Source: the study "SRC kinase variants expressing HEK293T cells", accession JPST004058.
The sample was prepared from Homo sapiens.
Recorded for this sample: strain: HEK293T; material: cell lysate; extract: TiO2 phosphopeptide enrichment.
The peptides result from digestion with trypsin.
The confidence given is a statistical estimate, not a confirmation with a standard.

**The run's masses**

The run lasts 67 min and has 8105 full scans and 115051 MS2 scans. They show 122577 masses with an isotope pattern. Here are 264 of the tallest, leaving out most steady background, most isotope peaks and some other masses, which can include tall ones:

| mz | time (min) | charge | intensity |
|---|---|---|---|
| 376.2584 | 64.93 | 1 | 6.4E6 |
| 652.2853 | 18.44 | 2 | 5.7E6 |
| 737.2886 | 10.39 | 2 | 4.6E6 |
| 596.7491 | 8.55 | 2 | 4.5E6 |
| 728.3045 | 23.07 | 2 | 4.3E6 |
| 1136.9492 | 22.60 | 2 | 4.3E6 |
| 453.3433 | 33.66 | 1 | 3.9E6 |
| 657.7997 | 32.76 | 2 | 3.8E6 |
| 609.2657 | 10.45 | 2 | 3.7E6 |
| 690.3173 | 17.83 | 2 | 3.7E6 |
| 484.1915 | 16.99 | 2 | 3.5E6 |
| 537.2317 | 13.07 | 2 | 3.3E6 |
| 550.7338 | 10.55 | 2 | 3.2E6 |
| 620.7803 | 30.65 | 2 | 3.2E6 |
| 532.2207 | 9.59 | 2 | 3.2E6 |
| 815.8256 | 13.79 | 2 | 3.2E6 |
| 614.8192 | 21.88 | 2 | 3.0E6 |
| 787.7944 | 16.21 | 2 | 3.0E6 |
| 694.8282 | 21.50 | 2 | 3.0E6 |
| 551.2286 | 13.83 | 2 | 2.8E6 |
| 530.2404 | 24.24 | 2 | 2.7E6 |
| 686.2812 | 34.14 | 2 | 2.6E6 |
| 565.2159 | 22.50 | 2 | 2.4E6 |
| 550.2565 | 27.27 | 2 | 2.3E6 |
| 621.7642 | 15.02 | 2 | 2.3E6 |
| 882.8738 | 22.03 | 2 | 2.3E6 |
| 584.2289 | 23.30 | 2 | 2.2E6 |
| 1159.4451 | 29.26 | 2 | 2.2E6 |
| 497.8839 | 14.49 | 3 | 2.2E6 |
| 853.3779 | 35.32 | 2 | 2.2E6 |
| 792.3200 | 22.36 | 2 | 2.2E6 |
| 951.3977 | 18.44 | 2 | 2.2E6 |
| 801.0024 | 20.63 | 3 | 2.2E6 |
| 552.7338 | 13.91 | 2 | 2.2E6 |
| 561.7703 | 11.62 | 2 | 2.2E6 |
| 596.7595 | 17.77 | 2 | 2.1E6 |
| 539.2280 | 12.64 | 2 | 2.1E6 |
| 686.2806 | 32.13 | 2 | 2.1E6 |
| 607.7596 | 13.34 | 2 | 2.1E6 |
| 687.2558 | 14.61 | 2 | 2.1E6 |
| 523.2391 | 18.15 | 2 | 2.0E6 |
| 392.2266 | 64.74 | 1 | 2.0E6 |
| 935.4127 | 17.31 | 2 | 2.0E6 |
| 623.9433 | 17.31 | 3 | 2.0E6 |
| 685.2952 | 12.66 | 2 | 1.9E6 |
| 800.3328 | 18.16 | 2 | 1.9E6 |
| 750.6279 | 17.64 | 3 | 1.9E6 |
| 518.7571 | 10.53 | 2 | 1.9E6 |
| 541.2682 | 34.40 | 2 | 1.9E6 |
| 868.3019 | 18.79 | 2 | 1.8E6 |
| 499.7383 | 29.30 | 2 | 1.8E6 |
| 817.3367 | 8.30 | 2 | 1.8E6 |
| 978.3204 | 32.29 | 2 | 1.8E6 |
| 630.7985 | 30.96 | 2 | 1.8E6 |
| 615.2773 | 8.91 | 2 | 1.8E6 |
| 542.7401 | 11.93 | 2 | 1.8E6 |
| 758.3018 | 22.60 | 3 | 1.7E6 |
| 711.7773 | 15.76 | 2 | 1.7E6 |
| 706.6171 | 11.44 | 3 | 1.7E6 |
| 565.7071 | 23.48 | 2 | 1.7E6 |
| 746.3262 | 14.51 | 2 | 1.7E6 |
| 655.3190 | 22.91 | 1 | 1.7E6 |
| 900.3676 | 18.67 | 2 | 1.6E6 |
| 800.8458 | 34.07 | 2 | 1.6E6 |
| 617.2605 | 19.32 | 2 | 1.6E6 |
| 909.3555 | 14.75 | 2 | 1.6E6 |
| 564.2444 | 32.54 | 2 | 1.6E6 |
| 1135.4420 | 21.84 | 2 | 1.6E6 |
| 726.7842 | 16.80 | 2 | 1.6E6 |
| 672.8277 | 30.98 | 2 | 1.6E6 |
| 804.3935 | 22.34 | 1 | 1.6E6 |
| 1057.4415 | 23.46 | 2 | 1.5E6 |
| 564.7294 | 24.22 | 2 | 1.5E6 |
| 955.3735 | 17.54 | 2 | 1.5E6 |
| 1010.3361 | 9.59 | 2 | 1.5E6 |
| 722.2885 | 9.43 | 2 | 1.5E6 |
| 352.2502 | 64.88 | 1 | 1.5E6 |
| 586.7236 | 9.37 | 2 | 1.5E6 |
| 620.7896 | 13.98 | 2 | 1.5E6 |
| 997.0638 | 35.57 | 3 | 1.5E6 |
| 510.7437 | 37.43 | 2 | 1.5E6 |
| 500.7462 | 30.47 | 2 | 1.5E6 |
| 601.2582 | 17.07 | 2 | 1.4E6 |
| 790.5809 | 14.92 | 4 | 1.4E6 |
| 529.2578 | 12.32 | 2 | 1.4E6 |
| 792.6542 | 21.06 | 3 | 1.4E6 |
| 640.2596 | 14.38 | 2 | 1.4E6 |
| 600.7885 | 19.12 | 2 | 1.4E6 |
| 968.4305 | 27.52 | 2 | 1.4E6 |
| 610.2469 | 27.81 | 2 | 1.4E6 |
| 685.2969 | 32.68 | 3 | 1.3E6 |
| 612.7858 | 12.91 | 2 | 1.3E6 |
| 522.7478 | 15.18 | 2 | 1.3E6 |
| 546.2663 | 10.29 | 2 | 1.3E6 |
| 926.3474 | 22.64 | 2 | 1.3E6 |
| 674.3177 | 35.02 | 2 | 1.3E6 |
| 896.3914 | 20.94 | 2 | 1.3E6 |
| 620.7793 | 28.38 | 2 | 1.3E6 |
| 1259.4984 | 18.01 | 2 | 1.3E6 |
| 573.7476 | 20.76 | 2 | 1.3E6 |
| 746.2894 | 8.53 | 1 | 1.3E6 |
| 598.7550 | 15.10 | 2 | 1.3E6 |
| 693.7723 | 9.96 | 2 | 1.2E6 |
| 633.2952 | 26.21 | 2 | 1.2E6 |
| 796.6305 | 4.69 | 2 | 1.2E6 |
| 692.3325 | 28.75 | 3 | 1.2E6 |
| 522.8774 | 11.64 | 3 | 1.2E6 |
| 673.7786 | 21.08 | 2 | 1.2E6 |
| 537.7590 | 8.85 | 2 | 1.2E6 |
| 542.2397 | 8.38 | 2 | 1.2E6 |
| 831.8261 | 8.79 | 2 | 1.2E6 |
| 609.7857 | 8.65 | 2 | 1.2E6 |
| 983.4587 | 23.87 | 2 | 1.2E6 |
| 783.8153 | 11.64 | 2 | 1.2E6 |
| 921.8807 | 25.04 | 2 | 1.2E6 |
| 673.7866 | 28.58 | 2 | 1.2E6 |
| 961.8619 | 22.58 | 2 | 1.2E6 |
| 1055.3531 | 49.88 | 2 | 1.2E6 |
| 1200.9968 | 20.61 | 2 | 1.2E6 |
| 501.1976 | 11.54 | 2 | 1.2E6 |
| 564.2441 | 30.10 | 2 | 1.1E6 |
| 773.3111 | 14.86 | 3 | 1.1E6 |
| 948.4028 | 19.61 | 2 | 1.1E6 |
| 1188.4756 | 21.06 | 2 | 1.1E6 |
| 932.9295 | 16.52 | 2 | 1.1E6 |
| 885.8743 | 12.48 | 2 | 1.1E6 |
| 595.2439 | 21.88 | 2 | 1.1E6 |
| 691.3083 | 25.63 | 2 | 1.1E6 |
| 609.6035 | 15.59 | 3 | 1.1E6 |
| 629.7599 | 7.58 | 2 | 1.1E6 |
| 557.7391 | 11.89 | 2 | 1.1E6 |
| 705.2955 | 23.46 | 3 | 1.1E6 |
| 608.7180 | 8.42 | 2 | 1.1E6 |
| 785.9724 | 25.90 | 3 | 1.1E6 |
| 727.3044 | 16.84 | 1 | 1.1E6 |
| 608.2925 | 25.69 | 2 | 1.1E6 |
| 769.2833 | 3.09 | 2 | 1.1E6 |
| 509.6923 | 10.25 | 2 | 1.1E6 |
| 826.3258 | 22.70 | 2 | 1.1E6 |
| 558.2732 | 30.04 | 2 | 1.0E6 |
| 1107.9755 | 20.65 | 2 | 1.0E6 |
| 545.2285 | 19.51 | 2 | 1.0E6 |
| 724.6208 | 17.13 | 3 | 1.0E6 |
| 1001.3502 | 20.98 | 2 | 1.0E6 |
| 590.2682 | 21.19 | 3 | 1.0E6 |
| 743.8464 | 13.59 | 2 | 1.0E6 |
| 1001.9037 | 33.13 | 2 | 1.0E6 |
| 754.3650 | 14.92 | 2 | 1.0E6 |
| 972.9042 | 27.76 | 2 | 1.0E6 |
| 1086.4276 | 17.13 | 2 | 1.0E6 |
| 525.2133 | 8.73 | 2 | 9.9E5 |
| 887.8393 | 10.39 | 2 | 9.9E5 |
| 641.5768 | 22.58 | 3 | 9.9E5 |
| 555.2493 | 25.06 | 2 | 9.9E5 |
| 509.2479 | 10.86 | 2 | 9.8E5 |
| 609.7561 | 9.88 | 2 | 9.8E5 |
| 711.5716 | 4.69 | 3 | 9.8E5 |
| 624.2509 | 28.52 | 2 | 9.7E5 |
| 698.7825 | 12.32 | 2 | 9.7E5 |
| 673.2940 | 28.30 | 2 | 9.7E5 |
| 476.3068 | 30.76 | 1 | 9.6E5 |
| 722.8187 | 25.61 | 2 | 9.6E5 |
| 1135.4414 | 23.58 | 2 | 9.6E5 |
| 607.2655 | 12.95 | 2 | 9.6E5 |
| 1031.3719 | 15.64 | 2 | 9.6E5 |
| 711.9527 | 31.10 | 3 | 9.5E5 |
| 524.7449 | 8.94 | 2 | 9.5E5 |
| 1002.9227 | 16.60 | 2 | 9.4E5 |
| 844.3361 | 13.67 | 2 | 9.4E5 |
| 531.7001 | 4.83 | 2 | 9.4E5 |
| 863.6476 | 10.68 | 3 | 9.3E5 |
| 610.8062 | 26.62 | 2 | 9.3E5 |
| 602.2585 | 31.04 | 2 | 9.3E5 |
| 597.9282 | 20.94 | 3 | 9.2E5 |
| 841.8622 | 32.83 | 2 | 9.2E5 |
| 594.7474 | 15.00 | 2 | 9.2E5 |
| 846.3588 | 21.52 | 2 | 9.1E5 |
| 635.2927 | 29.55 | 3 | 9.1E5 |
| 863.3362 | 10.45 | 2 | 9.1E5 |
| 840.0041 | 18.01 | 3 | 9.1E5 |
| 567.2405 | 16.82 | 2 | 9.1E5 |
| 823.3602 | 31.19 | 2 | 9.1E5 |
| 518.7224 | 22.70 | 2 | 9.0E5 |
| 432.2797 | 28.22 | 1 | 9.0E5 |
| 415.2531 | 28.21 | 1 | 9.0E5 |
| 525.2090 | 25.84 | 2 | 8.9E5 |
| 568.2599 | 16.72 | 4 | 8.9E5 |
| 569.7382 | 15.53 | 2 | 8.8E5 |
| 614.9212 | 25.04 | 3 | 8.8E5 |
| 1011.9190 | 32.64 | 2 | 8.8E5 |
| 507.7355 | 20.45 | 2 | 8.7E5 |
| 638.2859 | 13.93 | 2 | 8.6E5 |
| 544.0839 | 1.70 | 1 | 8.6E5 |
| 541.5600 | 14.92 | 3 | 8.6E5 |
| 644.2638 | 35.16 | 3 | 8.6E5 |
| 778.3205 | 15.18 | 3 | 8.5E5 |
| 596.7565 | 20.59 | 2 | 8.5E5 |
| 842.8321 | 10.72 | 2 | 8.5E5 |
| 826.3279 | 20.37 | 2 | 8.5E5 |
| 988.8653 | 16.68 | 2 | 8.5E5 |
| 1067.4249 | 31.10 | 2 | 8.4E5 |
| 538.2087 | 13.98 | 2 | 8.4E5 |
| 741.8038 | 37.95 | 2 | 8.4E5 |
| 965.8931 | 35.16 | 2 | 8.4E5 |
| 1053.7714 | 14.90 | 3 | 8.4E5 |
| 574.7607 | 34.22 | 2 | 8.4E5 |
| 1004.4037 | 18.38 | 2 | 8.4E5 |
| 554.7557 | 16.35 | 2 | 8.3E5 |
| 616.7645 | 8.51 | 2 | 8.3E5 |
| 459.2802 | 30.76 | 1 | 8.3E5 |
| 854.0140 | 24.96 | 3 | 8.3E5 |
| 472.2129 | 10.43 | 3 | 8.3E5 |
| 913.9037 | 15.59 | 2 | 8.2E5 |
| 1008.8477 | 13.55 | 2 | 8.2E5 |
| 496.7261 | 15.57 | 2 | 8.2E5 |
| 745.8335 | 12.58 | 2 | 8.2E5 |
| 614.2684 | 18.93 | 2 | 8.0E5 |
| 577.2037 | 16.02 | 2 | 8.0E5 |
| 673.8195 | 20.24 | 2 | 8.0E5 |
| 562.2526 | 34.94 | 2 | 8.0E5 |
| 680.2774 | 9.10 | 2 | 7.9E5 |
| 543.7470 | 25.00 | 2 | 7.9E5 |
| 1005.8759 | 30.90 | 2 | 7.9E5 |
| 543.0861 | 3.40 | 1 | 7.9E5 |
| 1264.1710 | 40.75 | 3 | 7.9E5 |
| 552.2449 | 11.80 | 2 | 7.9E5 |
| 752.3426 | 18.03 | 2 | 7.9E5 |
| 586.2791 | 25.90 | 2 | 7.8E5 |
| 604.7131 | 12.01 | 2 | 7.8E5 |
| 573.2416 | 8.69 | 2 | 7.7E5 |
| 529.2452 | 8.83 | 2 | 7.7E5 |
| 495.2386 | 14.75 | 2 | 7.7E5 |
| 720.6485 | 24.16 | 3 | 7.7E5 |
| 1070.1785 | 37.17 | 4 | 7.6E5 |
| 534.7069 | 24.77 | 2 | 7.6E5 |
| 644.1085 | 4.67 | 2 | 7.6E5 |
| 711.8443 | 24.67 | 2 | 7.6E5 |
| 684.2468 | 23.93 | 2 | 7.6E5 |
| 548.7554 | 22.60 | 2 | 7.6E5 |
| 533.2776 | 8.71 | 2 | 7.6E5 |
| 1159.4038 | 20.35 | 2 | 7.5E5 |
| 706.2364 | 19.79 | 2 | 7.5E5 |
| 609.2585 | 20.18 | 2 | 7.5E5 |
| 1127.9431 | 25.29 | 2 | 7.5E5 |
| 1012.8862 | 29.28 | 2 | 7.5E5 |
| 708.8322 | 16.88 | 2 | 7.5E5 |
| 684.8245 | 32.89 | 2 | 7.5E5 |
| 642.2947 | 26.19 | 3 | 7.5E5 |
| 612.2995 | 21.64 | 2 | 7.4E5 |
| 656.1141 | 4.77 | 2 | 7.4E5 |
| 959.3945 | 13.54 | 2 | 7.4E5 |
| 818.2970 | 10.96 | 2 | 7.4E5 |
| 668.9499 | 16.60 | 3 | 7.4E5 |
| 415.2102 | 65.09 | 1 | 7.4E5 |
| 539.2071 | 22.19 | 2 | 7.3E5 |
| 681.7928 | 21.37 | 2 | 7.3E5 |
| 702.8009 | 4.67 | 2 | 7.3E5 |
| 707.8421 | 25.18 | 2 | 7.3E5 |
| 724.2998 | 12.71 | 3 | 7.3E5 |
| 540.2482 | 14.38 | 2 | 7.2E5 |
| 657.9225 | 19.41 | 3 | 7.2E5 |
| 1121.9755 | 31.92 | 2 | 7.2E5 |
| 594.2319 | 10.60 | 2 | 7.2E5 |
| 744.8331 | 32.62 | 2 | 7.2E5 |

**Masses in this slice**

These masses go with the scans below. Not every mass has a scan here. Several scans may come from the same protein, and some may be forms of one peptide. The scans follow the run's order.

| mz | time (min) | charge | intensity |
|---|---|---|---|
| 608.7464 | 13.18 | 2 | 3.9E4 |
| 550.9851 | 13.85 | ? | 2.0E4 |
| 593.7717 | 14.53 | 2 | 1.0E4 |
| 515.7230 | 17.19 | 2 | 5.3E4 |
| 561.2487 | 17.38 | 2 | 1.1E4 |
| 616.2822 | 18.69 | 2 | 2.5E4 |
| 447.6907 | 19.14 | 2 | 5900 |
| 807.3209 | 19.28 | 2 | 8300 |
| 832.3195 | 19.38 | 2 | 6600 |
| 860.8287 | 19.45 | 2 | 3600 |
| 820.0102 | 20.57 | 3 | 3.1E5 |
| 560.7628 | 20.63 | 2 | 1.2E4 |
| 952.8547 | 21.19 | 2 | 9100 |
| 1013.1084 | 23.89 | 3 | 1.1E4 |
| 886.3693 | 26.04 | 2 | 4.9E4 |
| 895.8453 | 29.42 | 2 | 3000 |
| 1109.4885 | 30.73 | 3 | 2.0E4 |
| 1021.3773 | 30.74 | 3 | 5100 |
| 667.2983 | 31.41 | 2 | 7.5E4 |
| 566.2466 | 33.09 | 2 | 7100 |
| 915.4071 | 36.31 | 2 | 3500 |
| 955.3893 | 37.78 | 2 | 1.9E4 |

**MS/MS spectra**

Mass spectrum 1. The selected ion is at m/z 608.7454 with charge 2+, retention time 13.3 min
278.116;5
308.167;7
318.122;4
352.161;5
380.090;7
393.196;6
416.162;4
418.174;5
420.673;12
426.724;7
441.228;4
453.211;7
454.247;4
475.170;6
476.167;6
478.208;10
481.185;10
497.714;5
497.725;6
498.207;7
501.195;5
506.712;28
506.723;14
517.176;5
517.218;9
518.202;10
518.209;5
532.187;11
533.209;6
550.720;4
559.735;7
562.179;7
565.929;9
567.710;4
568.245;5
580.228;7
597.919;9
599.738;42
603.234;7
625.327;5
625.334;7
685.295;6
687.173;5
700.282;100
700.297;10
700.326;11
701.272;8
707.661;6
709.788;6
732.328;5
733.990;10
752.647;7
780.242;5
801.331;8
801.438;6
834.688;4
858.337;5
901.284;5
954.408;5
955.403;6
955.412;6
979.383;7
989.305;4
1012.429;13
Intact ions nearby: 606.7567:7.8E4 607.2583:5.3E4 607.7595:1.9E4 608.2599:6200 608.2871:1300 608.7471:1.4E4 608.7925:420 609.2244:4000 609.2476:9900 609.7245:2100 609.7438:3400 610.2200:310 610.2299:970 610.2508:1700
Rank 1: GM[Oxidation]GPGTPAGY[Phospho]GR
Confidence: confident
Source protein: Splicing factor, proline- and glutamine-rich (SFPQ, P23246)
What each peak is:
| m/z | ion |
|---|---|
| 352.161 | b5-CH4SO |
| 416.162 | b5 |
| 420.673 | y8-H2O++ |
| 453.211 | b6-CH4SO |
| 475.170 | y3 |
| 478.208 | y9++ |
| 497.714 | y10-H2O++ |
| 498.207 | y10-NH3++ |
| 506.712 | y10++ |
| 532.187 | y4 |
| 580.228 | y11++ |
| 599.738 | parent-H2O++ |
| 603.234 | y5 |
| 685.295 | b8 |
| 700.282 | y6 |
| 801.331 | y7 |
| 858.337 | y8 |
| 955.403 | y9 |
| 1012.429 | y10 |

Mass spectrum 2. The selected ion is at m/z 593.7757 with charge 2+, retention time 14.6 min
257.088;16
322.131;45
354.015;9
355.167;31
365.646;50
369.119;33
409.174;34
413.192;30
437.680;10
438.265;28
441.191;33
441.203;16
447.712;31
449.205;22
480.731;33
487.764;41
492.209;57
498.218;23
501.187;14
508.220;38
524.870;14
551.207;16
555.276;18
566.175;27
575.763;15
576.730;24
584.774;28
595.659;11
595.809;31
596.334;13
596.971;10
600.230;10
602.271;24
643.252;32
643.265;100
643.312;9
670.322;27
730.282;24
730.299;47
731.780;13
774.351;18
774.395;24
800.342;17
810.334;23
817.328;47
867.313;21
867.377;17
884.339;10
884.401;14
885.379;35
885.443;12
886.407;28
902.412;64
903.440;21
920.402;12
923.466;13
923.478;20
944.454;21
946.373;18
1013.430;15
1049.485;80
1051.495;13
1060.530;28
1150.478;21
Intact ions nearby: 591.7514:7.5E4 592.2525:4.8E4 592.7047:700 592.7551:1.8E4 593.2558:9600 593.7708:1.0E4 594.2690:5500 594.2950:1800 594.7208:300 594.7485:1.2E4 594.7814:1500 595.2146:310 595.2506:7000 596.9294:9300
Rank 1: HFQEY[Phospho]VKR
Confidence: confident
Source protein: Schlafen family member 11 (SLFN11, Q7Z7L1)
What each peak is:
| m/z | ion |
|---|---|
| 413.192 | b3 |
| 584.774 | parent-H2O++ |
| 774.351 | y5 |
| 867.313 | b6-NH3 |
| 884.339 | b6 |
| 884.401 | y6-H2O |
| 885.379 | y6-NH3 |
| 902.412 | y6 |
| 1049.485 | y7 |

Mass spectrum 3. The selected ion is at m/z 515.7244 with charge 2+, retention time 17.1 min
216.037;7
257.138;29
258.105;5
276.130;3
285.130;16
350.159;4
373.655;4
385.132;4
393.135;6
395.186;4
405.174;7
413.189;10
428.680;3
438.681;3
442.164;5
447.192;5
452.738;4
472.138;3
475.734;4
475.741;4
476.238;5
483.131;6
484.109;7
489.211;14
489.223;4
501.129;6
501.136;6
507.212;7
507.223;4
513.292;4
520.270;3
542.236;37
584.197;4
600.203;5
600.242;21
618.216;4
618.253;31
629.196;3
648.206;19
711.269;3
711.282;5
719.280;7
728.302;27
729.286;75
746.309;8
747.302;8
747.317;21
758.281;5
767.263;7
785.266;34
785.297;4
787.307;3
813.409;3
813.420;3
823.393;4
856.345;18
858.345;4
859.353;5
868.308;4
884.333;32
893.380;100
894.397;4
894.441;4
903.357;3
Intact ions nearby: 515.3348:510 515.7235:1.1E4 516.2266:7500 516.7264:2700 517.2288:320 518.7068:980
Relative to scan 2, the neutral mass is about 156.10 Da lighter. Recurring here: scan 2's b3 and b6. Shifted by that mass: scan 2's y5 to 618.253 (y4 here), y6 to 746.309 (y5 here), y7 to 893.380 (y6 here).
Rank 1: HFQEY[Phospho]VK
Confidence: confident
Source protein: Schlafen family member 11 (SLFN11, Q7Z7L1)
What each peak is:
| m/z | ion |
|---|---|
| 257.138 | a2 |
| 285.130 | b2 |
| 373.655 | y5++ |
| 393.135 | b5++ |
| 395.186 | b3-H2O |
| 405.174 | int(FQE) |
| 413.189 | b3 |
| 438.681 | y6-NH3++ |
| 447.192 | y6++ |
| 489.211 | y3 |
| 501.136 | int(QEY[Phospho]) |
| 507.212 | parent-NH3++ |
| 542.236 | b4 |
| 600.203 | int(QEY[Phospho]V) |
| 600.242 | y4-H2O |
| 618.253 | y4 |
| 648.206 | int(FQEY[Phospho]) |
| 728.302 | y5-H2O |
| 729.286 | y5-NH3 |
| 746.309 | y5 |
| 767.263 | b5-H2O |
| 785.266 | b5 |
| 884.333 | b6 |
| 893.380 | y6 |

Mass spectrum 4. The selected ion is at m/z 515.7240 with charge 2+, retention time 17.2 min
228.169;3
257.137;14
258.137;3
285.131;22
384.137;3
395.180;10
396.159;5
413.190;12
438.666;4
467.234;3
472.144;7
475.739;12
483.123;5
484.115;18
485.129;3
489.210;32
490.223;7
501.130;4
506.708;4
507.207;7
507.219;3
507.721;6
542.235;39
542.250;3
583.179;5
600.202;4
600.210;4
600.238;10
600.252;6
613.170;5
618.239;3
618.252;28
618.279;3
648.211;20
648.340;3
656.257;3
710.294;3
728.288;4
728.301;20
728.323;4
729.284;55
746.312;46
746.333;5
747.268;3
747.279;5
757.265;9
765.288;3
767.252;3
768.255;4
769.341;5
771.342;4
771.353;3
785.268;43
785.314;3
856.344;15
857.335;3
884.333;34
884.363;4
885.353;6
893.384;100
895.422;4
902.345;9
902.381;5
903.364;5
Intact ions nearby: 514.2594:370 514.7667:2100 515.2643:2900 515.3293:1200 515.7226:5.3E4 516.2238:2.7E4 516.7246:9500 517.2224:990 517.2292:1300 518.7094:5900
The same precursor as scan 3 and at about the same time. Shared peaks include that scan's b3, b4, b5, b6, y3, y4, y5 and y6.
Rank 1: HFQEY[Phospho]VK
Confidence: confident
Source protein: Schlafen family member 11 (SLFN11, Q7Z7L1)
What each peak is:
| m/z | ion |
|---|---|
| 228.169 | y2-H2O |
| 257.137 | a2 |
| 285.131 | b2 |
| 395.180 | b3-H2O |
| 413.190 | b3 |
| 472.144 | int(EY[Phospho]V) |
| 489.210 | y3 |
| 507.207 | parent-NH3++ |
| 542.235 | b4 |
| 600.202 | int(QEY[Phospho]V) |
| 600.238 | y4-H2O |
| 618.252 | y4 |
| 728.301 | y5-H2O |
| 729.284 | y5-NH3 |
| 746.312 | y5 |
| 757.265 | a5 |
| 767.252 | b5-H2O |
| 785.268 | b5 |
| 884.333 | b6 |
| 893.384 | y6 |

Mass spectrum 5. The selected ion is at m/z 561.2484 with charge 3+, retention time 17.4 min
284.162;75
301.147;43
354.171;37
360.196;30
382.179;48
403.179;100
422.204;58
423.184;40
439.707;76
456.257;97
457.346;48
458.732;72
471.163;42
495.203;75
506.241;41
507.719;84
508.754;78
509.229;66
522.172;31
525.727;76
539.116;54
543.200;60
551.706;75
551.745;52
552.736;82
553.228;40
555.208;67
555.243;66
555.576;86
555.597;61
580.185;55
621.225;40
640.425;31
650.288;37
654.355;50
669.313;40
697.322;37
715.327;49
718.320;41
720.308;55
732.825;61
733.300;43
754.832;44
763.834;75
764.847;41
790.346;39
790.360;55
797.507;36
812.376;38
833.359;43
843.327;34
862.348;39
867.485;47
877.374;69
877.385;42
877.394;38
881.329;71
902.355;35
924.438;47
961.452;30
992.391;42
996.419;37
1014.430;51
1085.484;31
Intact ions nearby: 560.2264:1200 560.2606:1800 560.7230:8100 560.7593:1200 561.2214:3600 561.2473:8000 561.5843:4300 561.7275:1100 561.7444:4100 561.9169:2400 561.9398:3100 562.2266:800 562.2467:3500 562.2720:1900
Rank 1: HTSDNIHSASLY[Phospho]TR
Confidence: fairly confident
Source protein: Histone-lysine N-methyltransferase ASH1L (ASH1L, Q9NR48)
What each peak is:
| m/z | ion |
|---|---|
| 403.179 | b7++ |
| 507.719 | y8++ |
| 525.727 | b10++ |
| 555.208 | b5 |
| 555.243 | parent-H2O+++ |
| 555.576 | parent-H2O+++ isotope |
| 650.288 | b6-H2O |
| 763.834 | y13-H2O++ |
| 790.346 | y6 |
| 877.374 | y7 |
| 996.419 | y8-H2O |
| 1014.430 | y8 |

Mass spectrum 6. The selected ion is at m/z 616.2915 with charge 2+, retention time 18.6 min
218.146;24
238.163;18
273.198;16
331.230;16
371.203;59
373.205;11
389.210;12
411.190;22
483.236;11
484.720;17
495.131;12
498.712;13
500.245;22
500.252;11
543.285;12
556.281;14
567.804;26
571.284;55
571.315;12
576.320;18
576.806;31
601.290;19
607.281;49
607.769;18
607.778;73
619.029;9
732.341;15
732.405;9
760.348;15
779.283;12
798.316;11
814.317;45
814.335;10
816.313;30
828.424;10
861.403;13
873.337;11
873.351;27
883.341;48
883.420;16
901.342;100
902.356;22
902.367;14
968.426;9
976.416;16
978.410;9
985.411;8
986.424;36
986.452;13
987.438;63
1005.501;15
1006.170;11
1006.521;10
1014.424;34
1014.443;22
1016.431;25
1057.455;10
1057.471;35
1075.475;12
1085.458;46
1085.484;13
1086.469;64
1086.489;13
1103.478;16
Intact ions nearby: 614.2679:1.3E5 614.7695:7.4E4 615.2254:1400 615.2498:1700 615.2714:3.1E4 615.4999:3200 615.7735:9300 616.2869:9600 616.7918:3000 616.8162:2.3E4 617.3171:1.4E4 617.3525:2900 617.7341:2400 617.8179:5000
Rank 1: RVDEAY[Phospho]SLAK
Confidence: confident
Source protein: Rotatin (RTTN, Q86VV8)
What each peak is:
| m/z | ion |
|---|---|
| 218.146 | y2 |
| 238.163 | b2-H2O |
| 331.230 | y3 |
| 371.203 | b3 |
| 498.712 | b8-H2O++ |
| 500.245 | b4 |
| 543.285 | a5 |
| 571.284 | b5 |
| 607.281 | parent-H2O++ |
| 607.778 | parent-NH3++ |
| 732.341 | y6 |
| 814.317 | b6 |
| 873.351 | a7 |
| 883.341 | b7-H2O |
| 901.342 | b7 |
| 976.416 | y8 |
| 1014.424 | b8 |
| 1057.455 | y9-H2O |
| 1057.471 | a9 |
| 1075.475 | y9 |
| 1085.458 | b9 |

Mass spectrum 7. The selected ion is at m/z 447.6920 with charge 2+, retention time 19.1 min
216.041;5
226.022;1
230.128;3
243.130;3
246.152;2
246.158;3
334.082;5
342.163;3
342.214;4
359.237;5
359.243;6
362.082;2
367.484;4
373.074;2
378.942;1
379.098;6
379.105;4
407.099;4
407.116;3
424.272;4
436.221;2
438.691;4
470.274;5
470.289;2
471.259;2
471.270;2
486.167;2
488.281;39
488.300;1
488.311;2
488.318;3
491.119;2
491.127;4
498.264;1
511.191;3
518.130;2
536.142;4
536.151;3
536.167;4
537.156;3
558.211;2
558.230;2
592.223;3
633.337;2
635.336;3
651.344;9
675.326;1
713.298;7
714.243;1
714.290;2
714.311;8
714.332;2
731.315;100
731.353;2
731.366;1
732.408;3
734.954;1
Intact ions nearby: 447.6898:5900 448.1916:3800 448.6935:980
Rank 1: no reliable match

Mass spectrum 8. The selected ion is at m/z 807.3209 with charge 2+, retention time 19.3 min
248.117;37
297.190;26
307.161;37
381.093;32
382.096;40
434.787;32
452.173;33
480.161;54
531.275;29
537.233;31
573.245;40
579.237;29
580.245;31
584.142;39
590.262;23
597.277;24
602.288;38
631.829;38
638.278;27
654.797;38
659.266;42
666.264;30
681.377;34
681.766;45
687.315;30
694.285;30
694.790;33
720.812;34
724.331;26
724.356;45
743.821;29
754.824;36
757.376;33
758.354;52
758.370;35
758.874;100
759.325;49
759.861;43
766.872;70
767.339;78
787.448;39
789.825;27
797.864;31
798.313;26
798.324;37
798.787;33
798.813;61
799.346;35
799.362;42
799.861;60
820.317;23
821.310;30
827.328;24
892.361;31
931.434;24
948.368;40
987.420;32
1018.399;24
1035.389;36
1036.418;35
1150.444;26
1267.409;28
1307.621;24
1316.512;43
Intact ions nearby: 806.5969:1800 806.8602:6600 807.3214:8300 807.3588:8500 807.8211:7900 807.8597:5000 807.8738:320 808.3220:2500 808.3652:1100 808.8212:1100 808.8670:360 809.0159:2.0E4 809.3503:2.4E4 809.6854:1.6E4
Rank 1: Y[Phospho]HVVSGADDY[Phospho]TVK
Confidence: confident
Source protein: U3 small nucleolar RNA-associated protein 15 homolog (UTP15, Q8TED0)
What each peak is:
| m/z | ion |
|---|---|
| 381.093 | b2 |
| 452.173 | a3 |
| 480.161 | b3 |
| 579.237 | b4 |
| 590.262 | y4 |
| 666.264 | b5 |
| 798.313 | parent-H2O++ |
| 798.813 | parent-NH3++ |
| 820.317 | y6 |
| 948.368 | y8 |
| 1035.389 | y9 |
| 1267.409 | b10 |

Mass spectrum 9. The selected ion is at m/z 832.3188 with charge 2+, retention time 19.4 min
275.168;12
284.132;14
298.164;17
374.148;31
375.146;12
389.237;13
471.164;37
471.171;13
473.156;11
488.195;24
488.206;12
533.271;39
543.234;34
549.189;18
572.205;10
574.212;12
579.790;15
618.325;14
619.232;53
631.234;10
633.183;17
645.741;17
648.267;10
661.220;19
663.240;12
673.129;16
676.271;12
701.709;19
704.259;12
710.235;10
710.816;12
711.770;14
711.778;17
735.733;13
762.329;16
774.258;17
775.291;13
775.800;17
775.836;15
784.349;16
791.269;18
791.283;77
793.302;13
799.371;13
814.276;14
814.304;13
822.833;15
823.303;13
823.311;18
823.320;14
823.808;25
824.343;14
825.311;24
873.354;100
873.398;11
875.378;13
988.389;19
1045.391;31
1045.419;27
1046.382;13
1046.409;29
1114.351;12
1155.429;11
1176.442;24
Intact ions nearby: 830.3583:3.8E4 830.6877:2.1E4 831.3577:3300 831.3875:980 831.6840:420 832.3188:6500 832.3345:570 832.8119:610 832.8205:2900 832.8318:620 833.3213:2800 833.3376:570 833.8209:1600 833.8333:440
Rank 1: GGGAMNMGDPY[Phospho]GSGGQK
Confidence: confident
Source protein: Splicing factor, proline- and glutamine-rich (SFPQ, P23246)
What each peak is:
| m/z | ion |
|---|---|
| 275.168 | y2 |
| 374.148 | b5 |
| 471.164 | b6-NH3 |
| 488.195 | b6 |
| 533.271 | y6 |
| 619.232 | b7 |
| 645.741 | y12++ |
| 774.258 | b9-NH3 |
| 775.291 | y15++ |
| 775.800 | y15++ isotope |
| 791.283 | b9 |
| 823.311 | parent-H2O++ |
| 823.808 | parent-NH3++ |
| 873.354 | y8 |
| 988.389 | y9 |
| 1045.391 | y10 |
| 1114.351 | b11-NH3 |
| 1176.442 | y11 |

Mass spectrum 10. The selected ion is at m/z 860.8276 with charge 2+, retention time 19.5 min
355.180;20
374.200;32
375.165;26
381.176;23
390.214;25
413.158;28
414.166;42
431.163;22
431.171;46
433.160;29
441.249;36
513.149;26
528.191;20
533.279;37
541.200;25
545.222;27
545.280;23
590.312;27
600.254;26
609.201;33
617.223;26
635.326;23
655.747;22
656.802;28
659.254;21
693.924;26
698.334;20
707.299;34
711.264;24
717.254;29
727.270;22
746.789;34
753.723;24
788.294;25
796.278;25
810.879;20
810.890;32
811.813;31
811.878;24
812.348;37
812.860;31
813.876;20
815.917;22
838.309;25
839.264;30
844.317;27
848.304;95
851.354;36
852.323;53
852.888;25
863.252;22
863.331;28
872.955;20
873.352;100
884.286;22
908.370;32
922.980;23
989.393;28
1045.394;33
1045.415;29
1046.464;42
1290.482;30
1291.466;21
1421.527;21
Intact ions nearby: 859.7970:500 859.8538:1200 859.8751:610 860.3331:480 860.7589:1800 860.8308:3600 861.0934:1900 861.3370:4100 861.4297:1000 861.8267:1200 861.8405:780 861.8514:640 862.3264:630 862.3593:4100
Against scan 9, the neutral mass is about 57.02 Da heavier. Recurring here: that scan's y8 and y10. Moved by the same mass: that scan's b5 to 431.171 (b6 here), b6 to 545.222 (b7 here), b9 to 848.304 (b10 here).
Rank 1: GGGGAMNMGDPY[Phospho]GSGGQK
Confidence: leaning
Source protein: Splicing factor, proline- and glutamine-rich (SFPQ, P23246), if the peptide is right
What each peak is:
| m/z | ion |
|---|---|
| 413.158 | b6-H2O |
| 431.171 | b6 |
| 528.191 | b7-NH3 |
| 545.222 | b7 |
| 711.264 | y13++ |
| 746.789 | y14++ |
| 848.304 | b10 |
| 852.323 | parent-NH3++ |
| 873.352 | y8 |
| 1045.394 | y10 |
| 1290.482 | y12 |
| 1421.527 | y13 |

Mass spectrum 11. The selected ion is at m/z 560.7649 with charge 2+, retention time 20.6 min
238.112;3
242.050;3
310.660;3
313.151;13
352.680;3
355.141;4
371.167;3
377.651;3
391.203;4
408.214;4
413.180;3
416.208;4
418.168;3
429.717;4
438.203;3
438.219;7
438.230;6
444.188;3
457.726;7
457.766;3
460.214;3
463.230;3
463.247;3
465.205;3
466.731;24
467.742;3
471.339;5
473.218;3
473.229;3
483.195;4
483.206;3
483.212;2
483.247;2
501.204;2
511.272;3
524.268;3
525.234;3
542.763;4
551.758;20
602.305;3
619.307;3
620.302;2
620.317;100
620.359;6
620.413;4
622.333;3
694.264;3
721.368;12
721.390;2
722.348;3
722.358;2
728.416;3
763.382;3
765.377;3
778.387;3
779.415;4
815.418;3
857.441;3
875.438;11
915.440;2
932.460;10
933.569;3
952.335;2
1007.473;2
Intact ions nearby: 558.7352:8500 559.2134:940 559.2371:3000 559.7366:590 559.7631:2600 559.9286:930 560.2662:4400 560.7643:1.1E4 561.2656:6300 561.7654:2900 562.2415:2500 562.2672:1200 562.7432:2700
Rank 1: GMGPGTPAGYGR
Confidence: fairly confident
Source protein: Splicing factor, proline- and glutamine-rich (SFPQ, P23246)
What each peak is:
| m/z | ion |
|---|---|
| 310.660 | y6++ |
| 313.151 | int(GPGT) |
| 429.717 | y9-NH3++ |
| 438.219 | y9++ |
| 457.726 | y10-H2O++ |
| 466.731 | y10++ |
| 473.218 | a6 |
| 483.206 | b6-H2O |
| 501.204 | b6 |
| 551.758 | parent-H2O++ |
| 620.317 | y6 |
| 721.368 | y7 |
| 778.387 | y8 |
| 857.441 | y9-H2O |
| 875.438 | y9 |
| 915.440 | y10-NH3 |
| 932.460 | y10 |

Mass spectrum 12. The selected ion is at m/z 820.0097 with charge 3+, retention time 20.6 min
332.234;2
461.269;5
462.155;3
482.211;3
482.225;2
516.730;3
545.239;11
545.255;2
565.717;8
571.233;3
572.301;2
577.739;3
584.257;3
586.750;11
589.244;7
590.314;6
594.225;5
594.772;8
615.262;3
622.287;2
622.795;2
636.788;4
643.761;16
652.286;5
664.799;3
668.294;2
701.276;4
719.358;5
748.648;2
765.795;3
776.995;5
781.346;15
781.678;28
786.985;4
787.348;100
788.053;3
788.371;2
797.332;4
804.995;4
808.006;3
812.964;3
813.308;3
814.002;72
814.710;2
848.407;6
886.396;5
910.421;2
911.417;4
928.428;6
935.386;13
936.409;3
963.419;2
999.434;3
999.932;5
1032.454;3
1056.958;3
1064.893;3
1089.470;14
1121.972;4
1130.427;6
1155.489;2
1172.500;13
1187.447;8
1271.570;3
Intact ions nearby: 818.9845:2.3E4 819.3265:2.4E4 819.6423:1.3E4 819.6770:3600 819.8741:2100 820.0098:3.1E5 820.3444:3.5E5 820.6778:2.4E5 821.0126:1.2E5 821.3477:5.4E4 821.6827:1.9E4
Rank 1: unassigned

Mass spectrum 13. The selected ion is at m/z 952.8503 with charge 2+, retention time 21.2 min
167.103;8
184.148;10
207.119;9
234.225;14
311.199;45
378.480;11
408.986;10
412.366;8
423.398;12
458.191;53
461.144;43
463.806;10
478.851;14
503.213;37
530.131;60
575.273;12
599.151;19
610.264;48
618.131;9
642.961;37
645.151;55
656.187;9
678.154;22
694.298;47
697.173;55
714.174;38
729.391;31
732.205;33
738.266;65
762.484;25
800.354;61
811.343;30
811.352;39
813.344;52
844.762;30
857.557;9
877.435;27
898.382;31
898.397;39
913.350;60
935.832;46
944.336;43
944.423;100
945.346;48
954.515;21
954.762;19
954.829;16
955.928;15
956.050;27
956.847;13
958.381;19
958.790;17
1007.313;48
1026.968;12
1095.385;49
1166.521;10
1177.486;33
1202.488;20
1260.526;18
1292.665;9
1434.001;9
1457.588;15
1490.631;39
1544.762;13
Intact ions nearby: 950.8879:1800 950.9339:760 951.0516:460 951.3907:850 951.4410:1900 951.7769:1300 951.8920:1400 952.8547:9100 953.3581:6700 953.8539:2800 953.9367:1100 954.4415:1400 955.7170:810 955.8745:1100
Rank 1: unknown

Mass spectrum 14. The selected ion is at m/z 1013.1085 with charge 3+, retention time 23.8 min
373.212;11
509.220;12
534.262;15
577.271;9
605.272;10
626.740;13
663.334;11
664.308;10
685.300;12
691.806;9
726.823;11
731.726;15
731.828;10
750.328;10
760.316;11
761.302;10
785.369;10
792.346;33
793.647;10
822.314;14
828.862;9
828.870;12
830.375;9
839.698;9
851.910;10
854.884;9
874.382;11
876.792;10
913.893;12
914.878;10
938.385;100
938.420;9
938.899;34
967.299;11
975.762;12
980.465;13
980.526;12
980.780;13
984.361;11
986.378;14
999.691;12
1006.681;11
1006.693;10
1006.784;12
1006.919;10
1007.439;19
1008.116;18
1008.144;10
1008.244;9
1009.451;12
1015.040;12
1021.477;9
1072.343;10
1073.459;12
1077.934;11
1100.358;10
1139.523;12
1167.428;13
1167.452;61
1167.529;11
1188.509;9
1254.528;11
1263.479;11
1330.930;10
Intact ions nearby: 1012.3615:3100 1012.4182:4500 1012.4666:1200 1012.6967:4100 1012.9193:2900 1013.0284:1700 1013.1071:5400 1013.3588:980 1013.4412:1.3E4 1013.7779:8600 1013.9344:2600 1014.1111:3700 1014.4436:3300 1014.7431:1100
Rank 1: TTPDHAPLS[Phospho]PQSSVASSGSEQTEEQGSSR
Confidence: doubtful
Lower-ranked matches: TT[Phospho]PDHAPLSPQSSVASSGSEQTEEQGSSR - doubtful; T[Phospho]TPDHAPLSPQSSVASSGSEQTEEQGSSR - doubtful
Too few site-determining ions to place the modification firmly.
Source protein: Protein Smaug homolog 2 (SAMD4B, Q5PRF9), if the peptide is right
What each peak is (first sequence):
| m/z | ion |
|---|---|
| 534.262 | y5 |
| 605.272 | b6-H2O |
| 792.346 | y7 |
| 828.870 | b16++ |
| 851.910 | b18-H3PO4++ |
| 980.465 | parent-H3PO4+++ |
| 1007.439 | parent-NH3+++ |

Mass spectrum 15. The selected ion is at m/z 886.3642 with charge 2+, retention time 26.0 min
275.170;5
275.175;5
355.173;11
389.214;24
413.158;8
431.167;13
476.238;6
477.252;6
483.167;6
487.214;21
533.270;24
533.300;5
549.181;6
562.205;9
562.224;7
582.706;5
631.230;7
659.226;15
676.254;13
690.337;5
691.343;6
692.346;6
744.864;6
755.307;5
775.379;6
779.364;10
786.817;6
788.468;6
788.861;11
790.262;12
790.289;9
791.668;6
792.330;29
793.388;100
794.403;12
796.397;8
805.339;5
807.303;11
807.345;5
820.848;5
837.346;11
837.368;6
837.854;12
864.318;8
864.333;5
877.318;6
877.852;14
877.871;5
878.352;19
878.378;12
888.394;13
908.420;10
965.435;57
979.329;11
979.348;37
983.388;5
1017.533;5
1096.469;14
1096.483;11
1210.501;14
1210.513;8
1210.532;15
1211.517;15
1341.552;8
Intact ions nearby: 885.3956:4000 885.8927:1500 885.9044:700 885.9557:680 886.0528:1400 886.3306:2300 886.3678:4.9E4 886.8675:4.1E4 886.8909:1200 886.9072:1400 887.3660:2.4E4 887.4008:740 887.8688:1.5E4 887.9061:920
Compared with scan 9, this peptide measures about 108.09 Da heavier. Recurring here: that scan's y2 and y6. Shifted by that mass: scan 9's y9 to 1096.469 (y11 here).
Rank 1: MGGGGAMNMGDPYGSGGQK
Confidence: confident
Source protein: Splicing factor, proline- and glutamine-rich (SFPQ, P23246)
What each peak is:
| m/z | ion |
|---|---|
| 275.170 | y2 |
| 389.214 | y4 |
| 413.158 | b6-H2O |
| 431.167 | b6 |
| 476.238 | y5 |
| 533.270 | y6 |
| 562.205 | b7 |
| 659.226 | b8-NH3 |
| 676.254 | b8 |
| 755.307 | y16-NH3++ |
| 775.379 | y8-H2O |
| 790.262 | b9-NH3 |
| 792.330 | y17++ |
| 793.388 | y8 |
| 807.303 | b9 |
| 820.848 | y18++ |
| 864.318 | b10 |
| 877.852 | parent-NH3++ |
| 878.352 | parent-NH3++ isotope |
| 908.420 | y9 |
| 965.435 | y10 |
| 979.348 | b11 |
| 1096.469 | y11 |
| 1210.513 | y12 |
| 1341.552 | y13 |

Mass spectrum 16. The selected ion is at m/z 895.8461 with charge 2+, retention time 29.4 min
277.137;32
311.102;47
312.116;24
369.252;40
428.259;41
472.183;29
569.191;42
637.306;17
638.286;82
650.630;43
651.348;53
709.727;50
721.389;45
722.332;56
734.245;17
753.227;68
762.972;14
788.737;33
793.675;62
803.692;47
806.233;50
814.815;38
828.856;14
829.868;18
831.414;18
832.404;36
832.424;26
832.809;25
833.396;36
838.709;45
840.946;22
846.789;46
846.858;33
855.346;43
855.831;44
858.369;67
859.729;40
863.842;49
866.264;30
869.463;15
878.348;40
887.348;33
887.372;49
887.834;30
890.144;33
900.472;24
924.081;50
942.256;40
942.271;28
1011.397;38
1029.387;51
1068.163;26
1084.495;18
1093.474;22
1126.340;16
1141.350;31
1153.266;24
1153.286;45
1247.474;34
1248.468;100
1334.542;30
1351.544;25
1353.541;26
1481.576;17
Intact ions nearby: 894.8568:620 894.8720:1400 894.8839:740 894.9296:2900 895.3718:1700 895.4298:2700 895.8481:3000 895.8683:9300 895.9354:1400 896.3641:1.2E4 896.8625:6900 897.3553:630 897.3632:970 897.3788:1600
Rank 1: YM[Oxidation]EEEY[Phospho]EAEFQVK
Confidence: confident
Source protein: Activating transcription factor 7-interacting protein 1 (ATF7IP, Q6VMQ6)
What each peak is:
| m/z | ion |
|---|---|
| 311.102 | b2 |
| 569.191 | b4 |
| 721.389 | y6 |
| 832.424 | y7-H2O |
| 833.396 | y7-NH3 |
| 846.858 | parent-H3PO4++ |
| 863.842 | parent-CH4SO++ |
| 887.348 | parent-NH3++ |
| 1093.474 | y8 |
| 1141.350 | b8 |
| 1334.542 | y10-NH3 |
| 1351.544 | y10 |

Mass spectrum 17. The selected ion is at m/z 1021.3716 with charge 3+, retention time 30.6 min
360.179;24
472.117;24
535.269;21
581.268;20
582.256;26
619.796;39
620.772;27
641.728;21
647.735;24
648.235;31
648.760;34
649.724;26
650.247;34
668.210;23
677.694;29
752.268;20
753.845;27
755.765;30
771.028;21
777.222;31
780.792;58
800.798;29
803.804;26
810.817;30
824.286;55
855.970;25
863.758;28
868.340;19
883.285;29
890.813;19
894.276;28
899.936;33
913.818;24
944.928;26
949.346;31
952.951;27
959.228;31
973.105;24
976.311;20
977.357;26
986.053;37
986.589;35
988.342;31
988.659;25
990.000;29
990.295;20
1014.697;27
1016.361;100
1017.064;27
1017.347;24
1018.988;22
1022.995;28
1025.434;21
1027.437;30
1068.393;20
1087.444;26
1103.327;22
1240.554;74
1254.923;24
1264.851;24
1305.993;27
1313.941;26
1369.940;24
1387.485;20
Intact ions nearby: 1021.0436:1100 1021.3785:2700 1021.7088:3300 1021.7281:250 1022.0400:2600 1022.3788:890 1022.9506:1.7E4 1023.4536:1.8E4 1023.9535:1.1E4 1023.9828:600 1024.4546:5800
Rank 1: unassigned

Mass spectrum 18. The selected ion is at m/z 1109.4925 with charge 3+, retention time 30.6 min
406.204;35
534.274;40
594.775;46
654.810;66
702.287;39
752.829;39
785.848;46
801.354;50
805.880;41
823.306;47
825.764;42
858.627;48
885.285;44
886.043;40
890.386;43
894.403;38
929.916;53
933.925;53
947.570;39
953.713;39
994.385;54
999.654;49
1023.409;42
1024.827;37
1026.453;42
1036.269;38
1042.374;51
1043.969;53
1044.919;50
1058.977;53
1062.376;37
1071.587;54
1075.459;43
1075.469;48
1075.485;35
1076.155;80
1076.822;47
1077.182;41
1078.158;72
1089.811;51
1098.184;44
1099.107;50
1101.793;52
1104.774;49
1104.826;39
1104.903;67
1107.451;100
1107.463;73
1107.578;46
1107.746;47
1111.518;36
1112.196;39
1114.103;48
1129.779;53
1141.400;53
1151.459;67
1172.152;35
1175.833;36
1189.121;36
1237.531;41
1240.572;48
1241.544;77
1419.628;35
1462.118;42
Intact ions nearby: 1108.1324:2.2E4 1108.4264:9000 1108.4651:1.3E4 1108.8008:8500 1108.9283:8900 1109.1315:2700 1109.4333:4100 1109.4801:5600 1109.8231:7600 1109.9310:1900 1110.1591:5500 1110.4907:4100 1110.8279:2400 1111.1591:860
Rank 1: AAFTTPDHAPLS[Phospho]PQSSVASSGSEQTEEQGSSR
Confidence: doubtful
Lower-ranked matches: AAFTT[Phospho]PDHAPLSPQSSVASSGSEQTEEQGSSR - doubtful; AAFTTPDHAPLSPQSSVASSGSEQT[Phospho]EEQGSSR - doubtful
Too few site-determining ions to place the modification firmly.
Source protein: Protein Smaug homolog 2 (SAMD4B, Q5PRF9), if the peptide is right
What each peak is (first sequence):
| m/z | ion |
|---|---|
| 406.204 | y4 |
| 801.354 | b15++ |
| 894.403 | b17++ |
| 929.916 | b18++ |
| 1076.822 | parent-H3PO4+++ |
| 1237.531 | y11 |

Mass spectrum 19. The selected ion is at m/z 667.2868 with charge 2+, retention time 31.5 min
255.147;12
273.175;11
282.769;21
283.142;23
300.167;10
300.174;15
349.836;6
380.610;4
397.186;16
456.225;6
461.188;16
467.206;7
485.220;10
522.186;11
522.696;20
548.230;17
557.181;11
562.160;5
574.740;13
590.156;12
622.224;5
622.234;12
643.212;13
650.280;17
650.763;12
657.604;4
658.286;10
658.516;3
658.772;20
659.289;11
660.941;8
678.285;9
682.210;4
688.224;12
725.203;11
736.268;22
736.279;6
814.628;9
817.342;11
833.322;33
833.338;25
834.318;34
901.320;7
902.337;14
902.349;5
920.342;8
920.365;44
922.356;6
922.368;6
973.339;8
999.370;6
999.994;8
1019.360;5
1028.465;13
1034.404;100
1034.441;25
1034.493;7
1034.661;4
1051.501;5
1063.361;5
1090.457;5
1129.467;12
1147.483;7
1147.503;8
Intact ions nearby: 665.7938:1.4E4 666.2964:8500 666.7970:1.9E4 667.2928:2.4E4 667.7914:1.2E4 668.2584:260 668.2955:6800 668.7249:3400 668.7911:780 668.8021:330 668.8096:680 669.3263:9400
Rank 1: WLNSPNTY[Phospho]MK
Confidence: confident
Source protein: Gamma-adducin (ADD3, Q9UEY8)
What each peak is:
| m/z | ion |
|---|---|
| 300.167 | b2 |
| 397.186 | b3-NH3 |
| 622.234 | y4 |
| 658.286 | parent-H2O++ |
| 658.772 | parent-NH3++ |
| 736.268 | y5 |
| 833.322 | y6 |
| 834.318 | y6 isotope |
| 902.349 | y7-H2O |
| 920.365 | y7 |
| 1034.404 | y8 |
| 1129.467 | y9-H2O |
| 1147.483 | y9 |

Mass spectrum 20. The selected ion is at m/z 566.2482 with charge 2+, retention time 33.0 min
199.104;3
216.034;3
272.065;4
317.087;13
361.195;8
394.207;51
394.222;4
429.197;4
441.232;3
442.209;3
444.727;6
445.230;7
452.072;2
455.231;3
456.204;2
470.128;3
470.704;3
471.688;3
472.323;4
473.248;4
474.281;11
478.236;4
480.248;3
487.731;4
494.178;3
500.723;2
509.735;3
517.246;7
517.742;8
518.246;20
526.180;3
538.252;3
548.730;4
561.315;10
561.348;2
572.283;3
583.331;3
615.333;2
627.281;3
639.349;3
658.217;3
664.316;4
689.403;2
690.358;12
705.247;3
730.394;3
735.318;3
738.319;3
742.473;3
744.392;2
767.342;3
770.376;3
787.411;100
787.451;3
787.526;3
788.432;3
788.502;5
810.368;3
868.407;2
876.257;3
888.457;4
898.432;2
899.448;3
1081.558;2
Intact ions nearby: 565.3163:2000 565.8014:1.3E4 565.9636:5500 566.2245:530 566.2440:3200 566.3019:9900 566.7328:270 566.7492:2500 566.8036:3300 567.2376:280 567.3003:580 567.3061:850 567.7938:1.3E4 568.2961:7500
Rank 1: Y[Phospho]TPESLWR
Confidence: fairly confident
Lower-ranked matches: YT[Phospho]PESLWR - doubtful
Too few site-determining ions to place the modification firmly.
Source protein: Schlafen family member 11 (SLFN11, Q7Z7L1)
What each peak is (first sequence):
| m/z | ion |
|---|---|
| 317.087 | a2 |
| 361.195 | y2 |
| 394.207 | y6++ |
| 444.727 | y7++ |
| 474.281 | y3 |
| 561.315 | y4 |
| 658.217 | b5 |
| 690.358 | y5 |
| 770.376 | y6-NH3 |
| 787.411 | y6 |
| 888.457 | y7 |

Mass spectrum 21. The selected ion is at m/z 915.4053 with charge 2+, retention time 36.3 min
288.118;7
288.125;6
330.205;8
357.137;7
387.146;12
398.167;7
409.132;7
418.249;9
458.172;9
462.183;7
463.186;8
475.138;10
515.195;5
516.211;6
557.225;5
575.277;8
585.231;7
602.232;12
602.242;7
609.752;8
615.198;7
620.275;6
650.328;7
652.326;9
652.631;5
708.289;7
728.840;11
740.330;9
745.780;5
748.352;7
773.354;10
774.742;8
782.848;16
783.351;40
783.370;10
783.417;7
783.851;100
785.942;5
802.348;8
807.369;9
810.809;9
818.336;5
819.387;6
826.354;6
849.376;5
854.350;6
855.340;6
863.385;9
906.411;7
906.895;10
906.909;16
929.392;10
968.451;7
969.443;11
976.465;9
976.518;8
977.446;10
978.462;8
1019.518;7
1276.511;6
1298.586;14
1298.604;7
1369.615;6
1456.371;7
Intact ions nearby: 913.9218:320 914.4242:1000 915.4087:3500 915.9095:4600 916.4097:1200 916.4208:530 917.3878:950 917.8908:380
Rank 1: TDASSASSFLDSDELER
Confidence: fairly confident
Source protein: RNA-binding protein 39 (RBM39, Q14498)
What each peak is:
| m/z | ion |
|---|---|
| 288.118 | b3 |
| 357.137 | b4-H2O |
| 462.183 | b5 |
| 602.242 | b7-H2O |
| 748.352 | y6 |
| 807.369 | y15++ |
| 826.354 | a9 |
| 854.350 | b9 |
| 863.385 | y7 |
| 906.411 | parent-H2O++ |
| 906.895 | parent-NH3++ |
| 976.465 | y8 |

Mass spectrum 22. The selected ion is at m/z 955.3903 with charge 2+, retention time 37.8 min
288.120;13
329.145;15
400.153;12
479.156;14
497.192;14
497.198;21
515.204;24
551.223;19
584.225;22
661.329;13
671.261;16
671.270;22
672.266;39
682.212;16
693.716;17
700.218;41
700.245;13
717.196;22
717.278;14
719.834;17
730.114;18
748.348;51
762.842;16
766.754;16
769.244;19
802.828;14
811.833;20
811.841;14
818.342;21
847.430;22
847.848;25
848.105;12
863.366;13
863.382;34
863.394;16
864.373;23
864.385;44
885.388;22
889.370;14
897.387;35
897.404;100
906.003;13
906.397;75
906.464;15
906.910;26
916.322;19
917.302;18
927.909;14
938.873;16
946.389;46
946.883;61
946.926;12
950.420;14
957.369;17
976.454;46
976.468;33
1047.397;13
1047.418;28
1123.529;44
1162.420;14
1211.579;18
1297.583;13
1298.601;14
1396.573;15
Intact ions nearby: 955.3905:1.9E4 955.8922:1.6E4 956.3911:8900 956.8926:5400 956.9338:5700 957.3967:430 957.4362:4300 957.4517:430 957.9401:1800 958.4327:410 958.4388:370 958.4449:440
Relative to scan 21, this peptide measures about 79.97 Da heavier. Shared peaks include scan 21's b3, y6, y7 and y8.
Rank 1: TDASS[Phospho]ASSFLDSDELER
Confidence: leaning
Lower-ranked matches: TDAS[Phospho]SASSFLDSDELER - doubtful
Too few site-determining ions to place the modification firmly.
Source protein: RNA-binding protein 39 (RBM39, Q14498)
What each peak is (first sequence):
| m/z | ion |
|---|---|
| 288.120 | b3 |
| 515.204 | b6-H3PO4 |
| 682.212 | b7-H2O |
| 700.218 | b7 |
| 748.348 | y6 |
| 762.842 | y14-H3PO4++ |
| 769.244 | b8-H2O |
| 802.828 | y14-H2O++ |
| 811.833 | y14++ |
| 863.366 | y7 |
| 906.397 | parent-H3PO4++ |
| 916.322 | b9-H2O |
| 946.389 | parent-H2O++ |
| 946.883 | parent-NH3++ |
| 976.454 | y8 |
| 1047.397 | b10 |
| 1123.529 | y9 |
| 1162.420 | b11 |
| 1297.583 | y11 |

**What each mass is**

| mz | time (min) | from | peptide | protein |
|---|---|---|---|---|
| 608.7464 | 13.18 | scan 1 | GM[Oxidation]GPGTPAGY[Phospho]GR | SFPQ |
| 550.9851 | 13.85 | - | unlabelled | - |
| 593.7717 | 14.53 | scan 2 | HFQEY[Phospho]VKR | SLFN11 |
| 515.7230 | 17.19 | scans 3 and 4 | HFQEY[Phospho]VK | SLFN11 |
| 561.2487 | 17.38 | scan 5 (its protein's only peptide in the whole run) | HTSDNIHSASLY[Phospho]TR | ASH1L (rests on one peptide) |
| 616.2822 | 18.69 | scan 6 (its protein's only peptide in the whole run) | RVDEAY[Phospho]SLAK | RTTN (rests on one peptide) |
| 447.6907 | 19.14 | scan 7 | unlabelled | - |
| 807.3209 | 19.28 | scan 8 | Y[Phospho]HVVSGADDY[Phospho]TVK | UTP15 |
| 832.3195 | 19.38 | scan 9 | GGGAMNMGDPY[Phospho]GSGGQK | SFPQ |
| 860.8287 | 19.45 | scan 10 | GGGGAMNMGDPY[Phospho]GSGGQK (uncertain) | SFPQ, if the peptide is right |
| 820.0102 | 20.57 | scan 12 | unlabelled | - |
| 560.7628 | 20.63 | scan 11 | GMGPGTPAGYGR | SFPQ |
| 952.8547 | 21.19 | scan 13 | unlabelled | - |
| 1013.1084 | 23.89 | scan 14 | TTPDHAPLS[Phospho]PQSSVASSGSEQTEEQGSSR (only a guess) | SAMD4B, if the peptide is right |
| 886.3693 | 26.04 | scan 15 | MGGGGAMNMGDPYGSGGQK | SFPQ |
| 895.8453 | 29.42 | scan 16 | YM[Oxidation]EEEY[Phospho]EAEFQVK | ATF7IP |
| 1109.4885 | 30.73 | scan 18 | AAFTTPDHAPLS[Phospho]PQSSVASSGSEQTEEQGSSR (only a guess) | SAMD4B, if the peptide is right |
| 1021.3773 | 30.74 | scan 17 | unlabelled | - |
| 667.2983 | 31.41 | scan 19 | WLNSPNTY[Phospho]MK | ADD3 |
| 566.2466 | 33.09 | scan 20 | Y[Phospho]TPESLWR (site uncertain) | SLFN11 |
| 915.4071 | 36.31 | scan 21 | TDASSASSFLDSDELER | RBM39 |
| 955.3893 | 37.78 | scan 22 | TDASS[Phospho]ASSFLDSDELER (site uncertain) | RBM39 |

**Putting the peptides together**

- Scans 1, 9, 11 and 15: 3 peptides of Splicing factor, proline- and glutamine-rich (SFPQ, P23246). These scans cover residues 612-630 and 682-693 of its 707 residues. Scan 10 may belong here too.
- Scans 2, 3, 4 and 20: 3 peptides of Schlafen family member 11 (SLFN11, Q7Z7L1). These scans cover residues 222-229 and 407-414 of its 901 residues.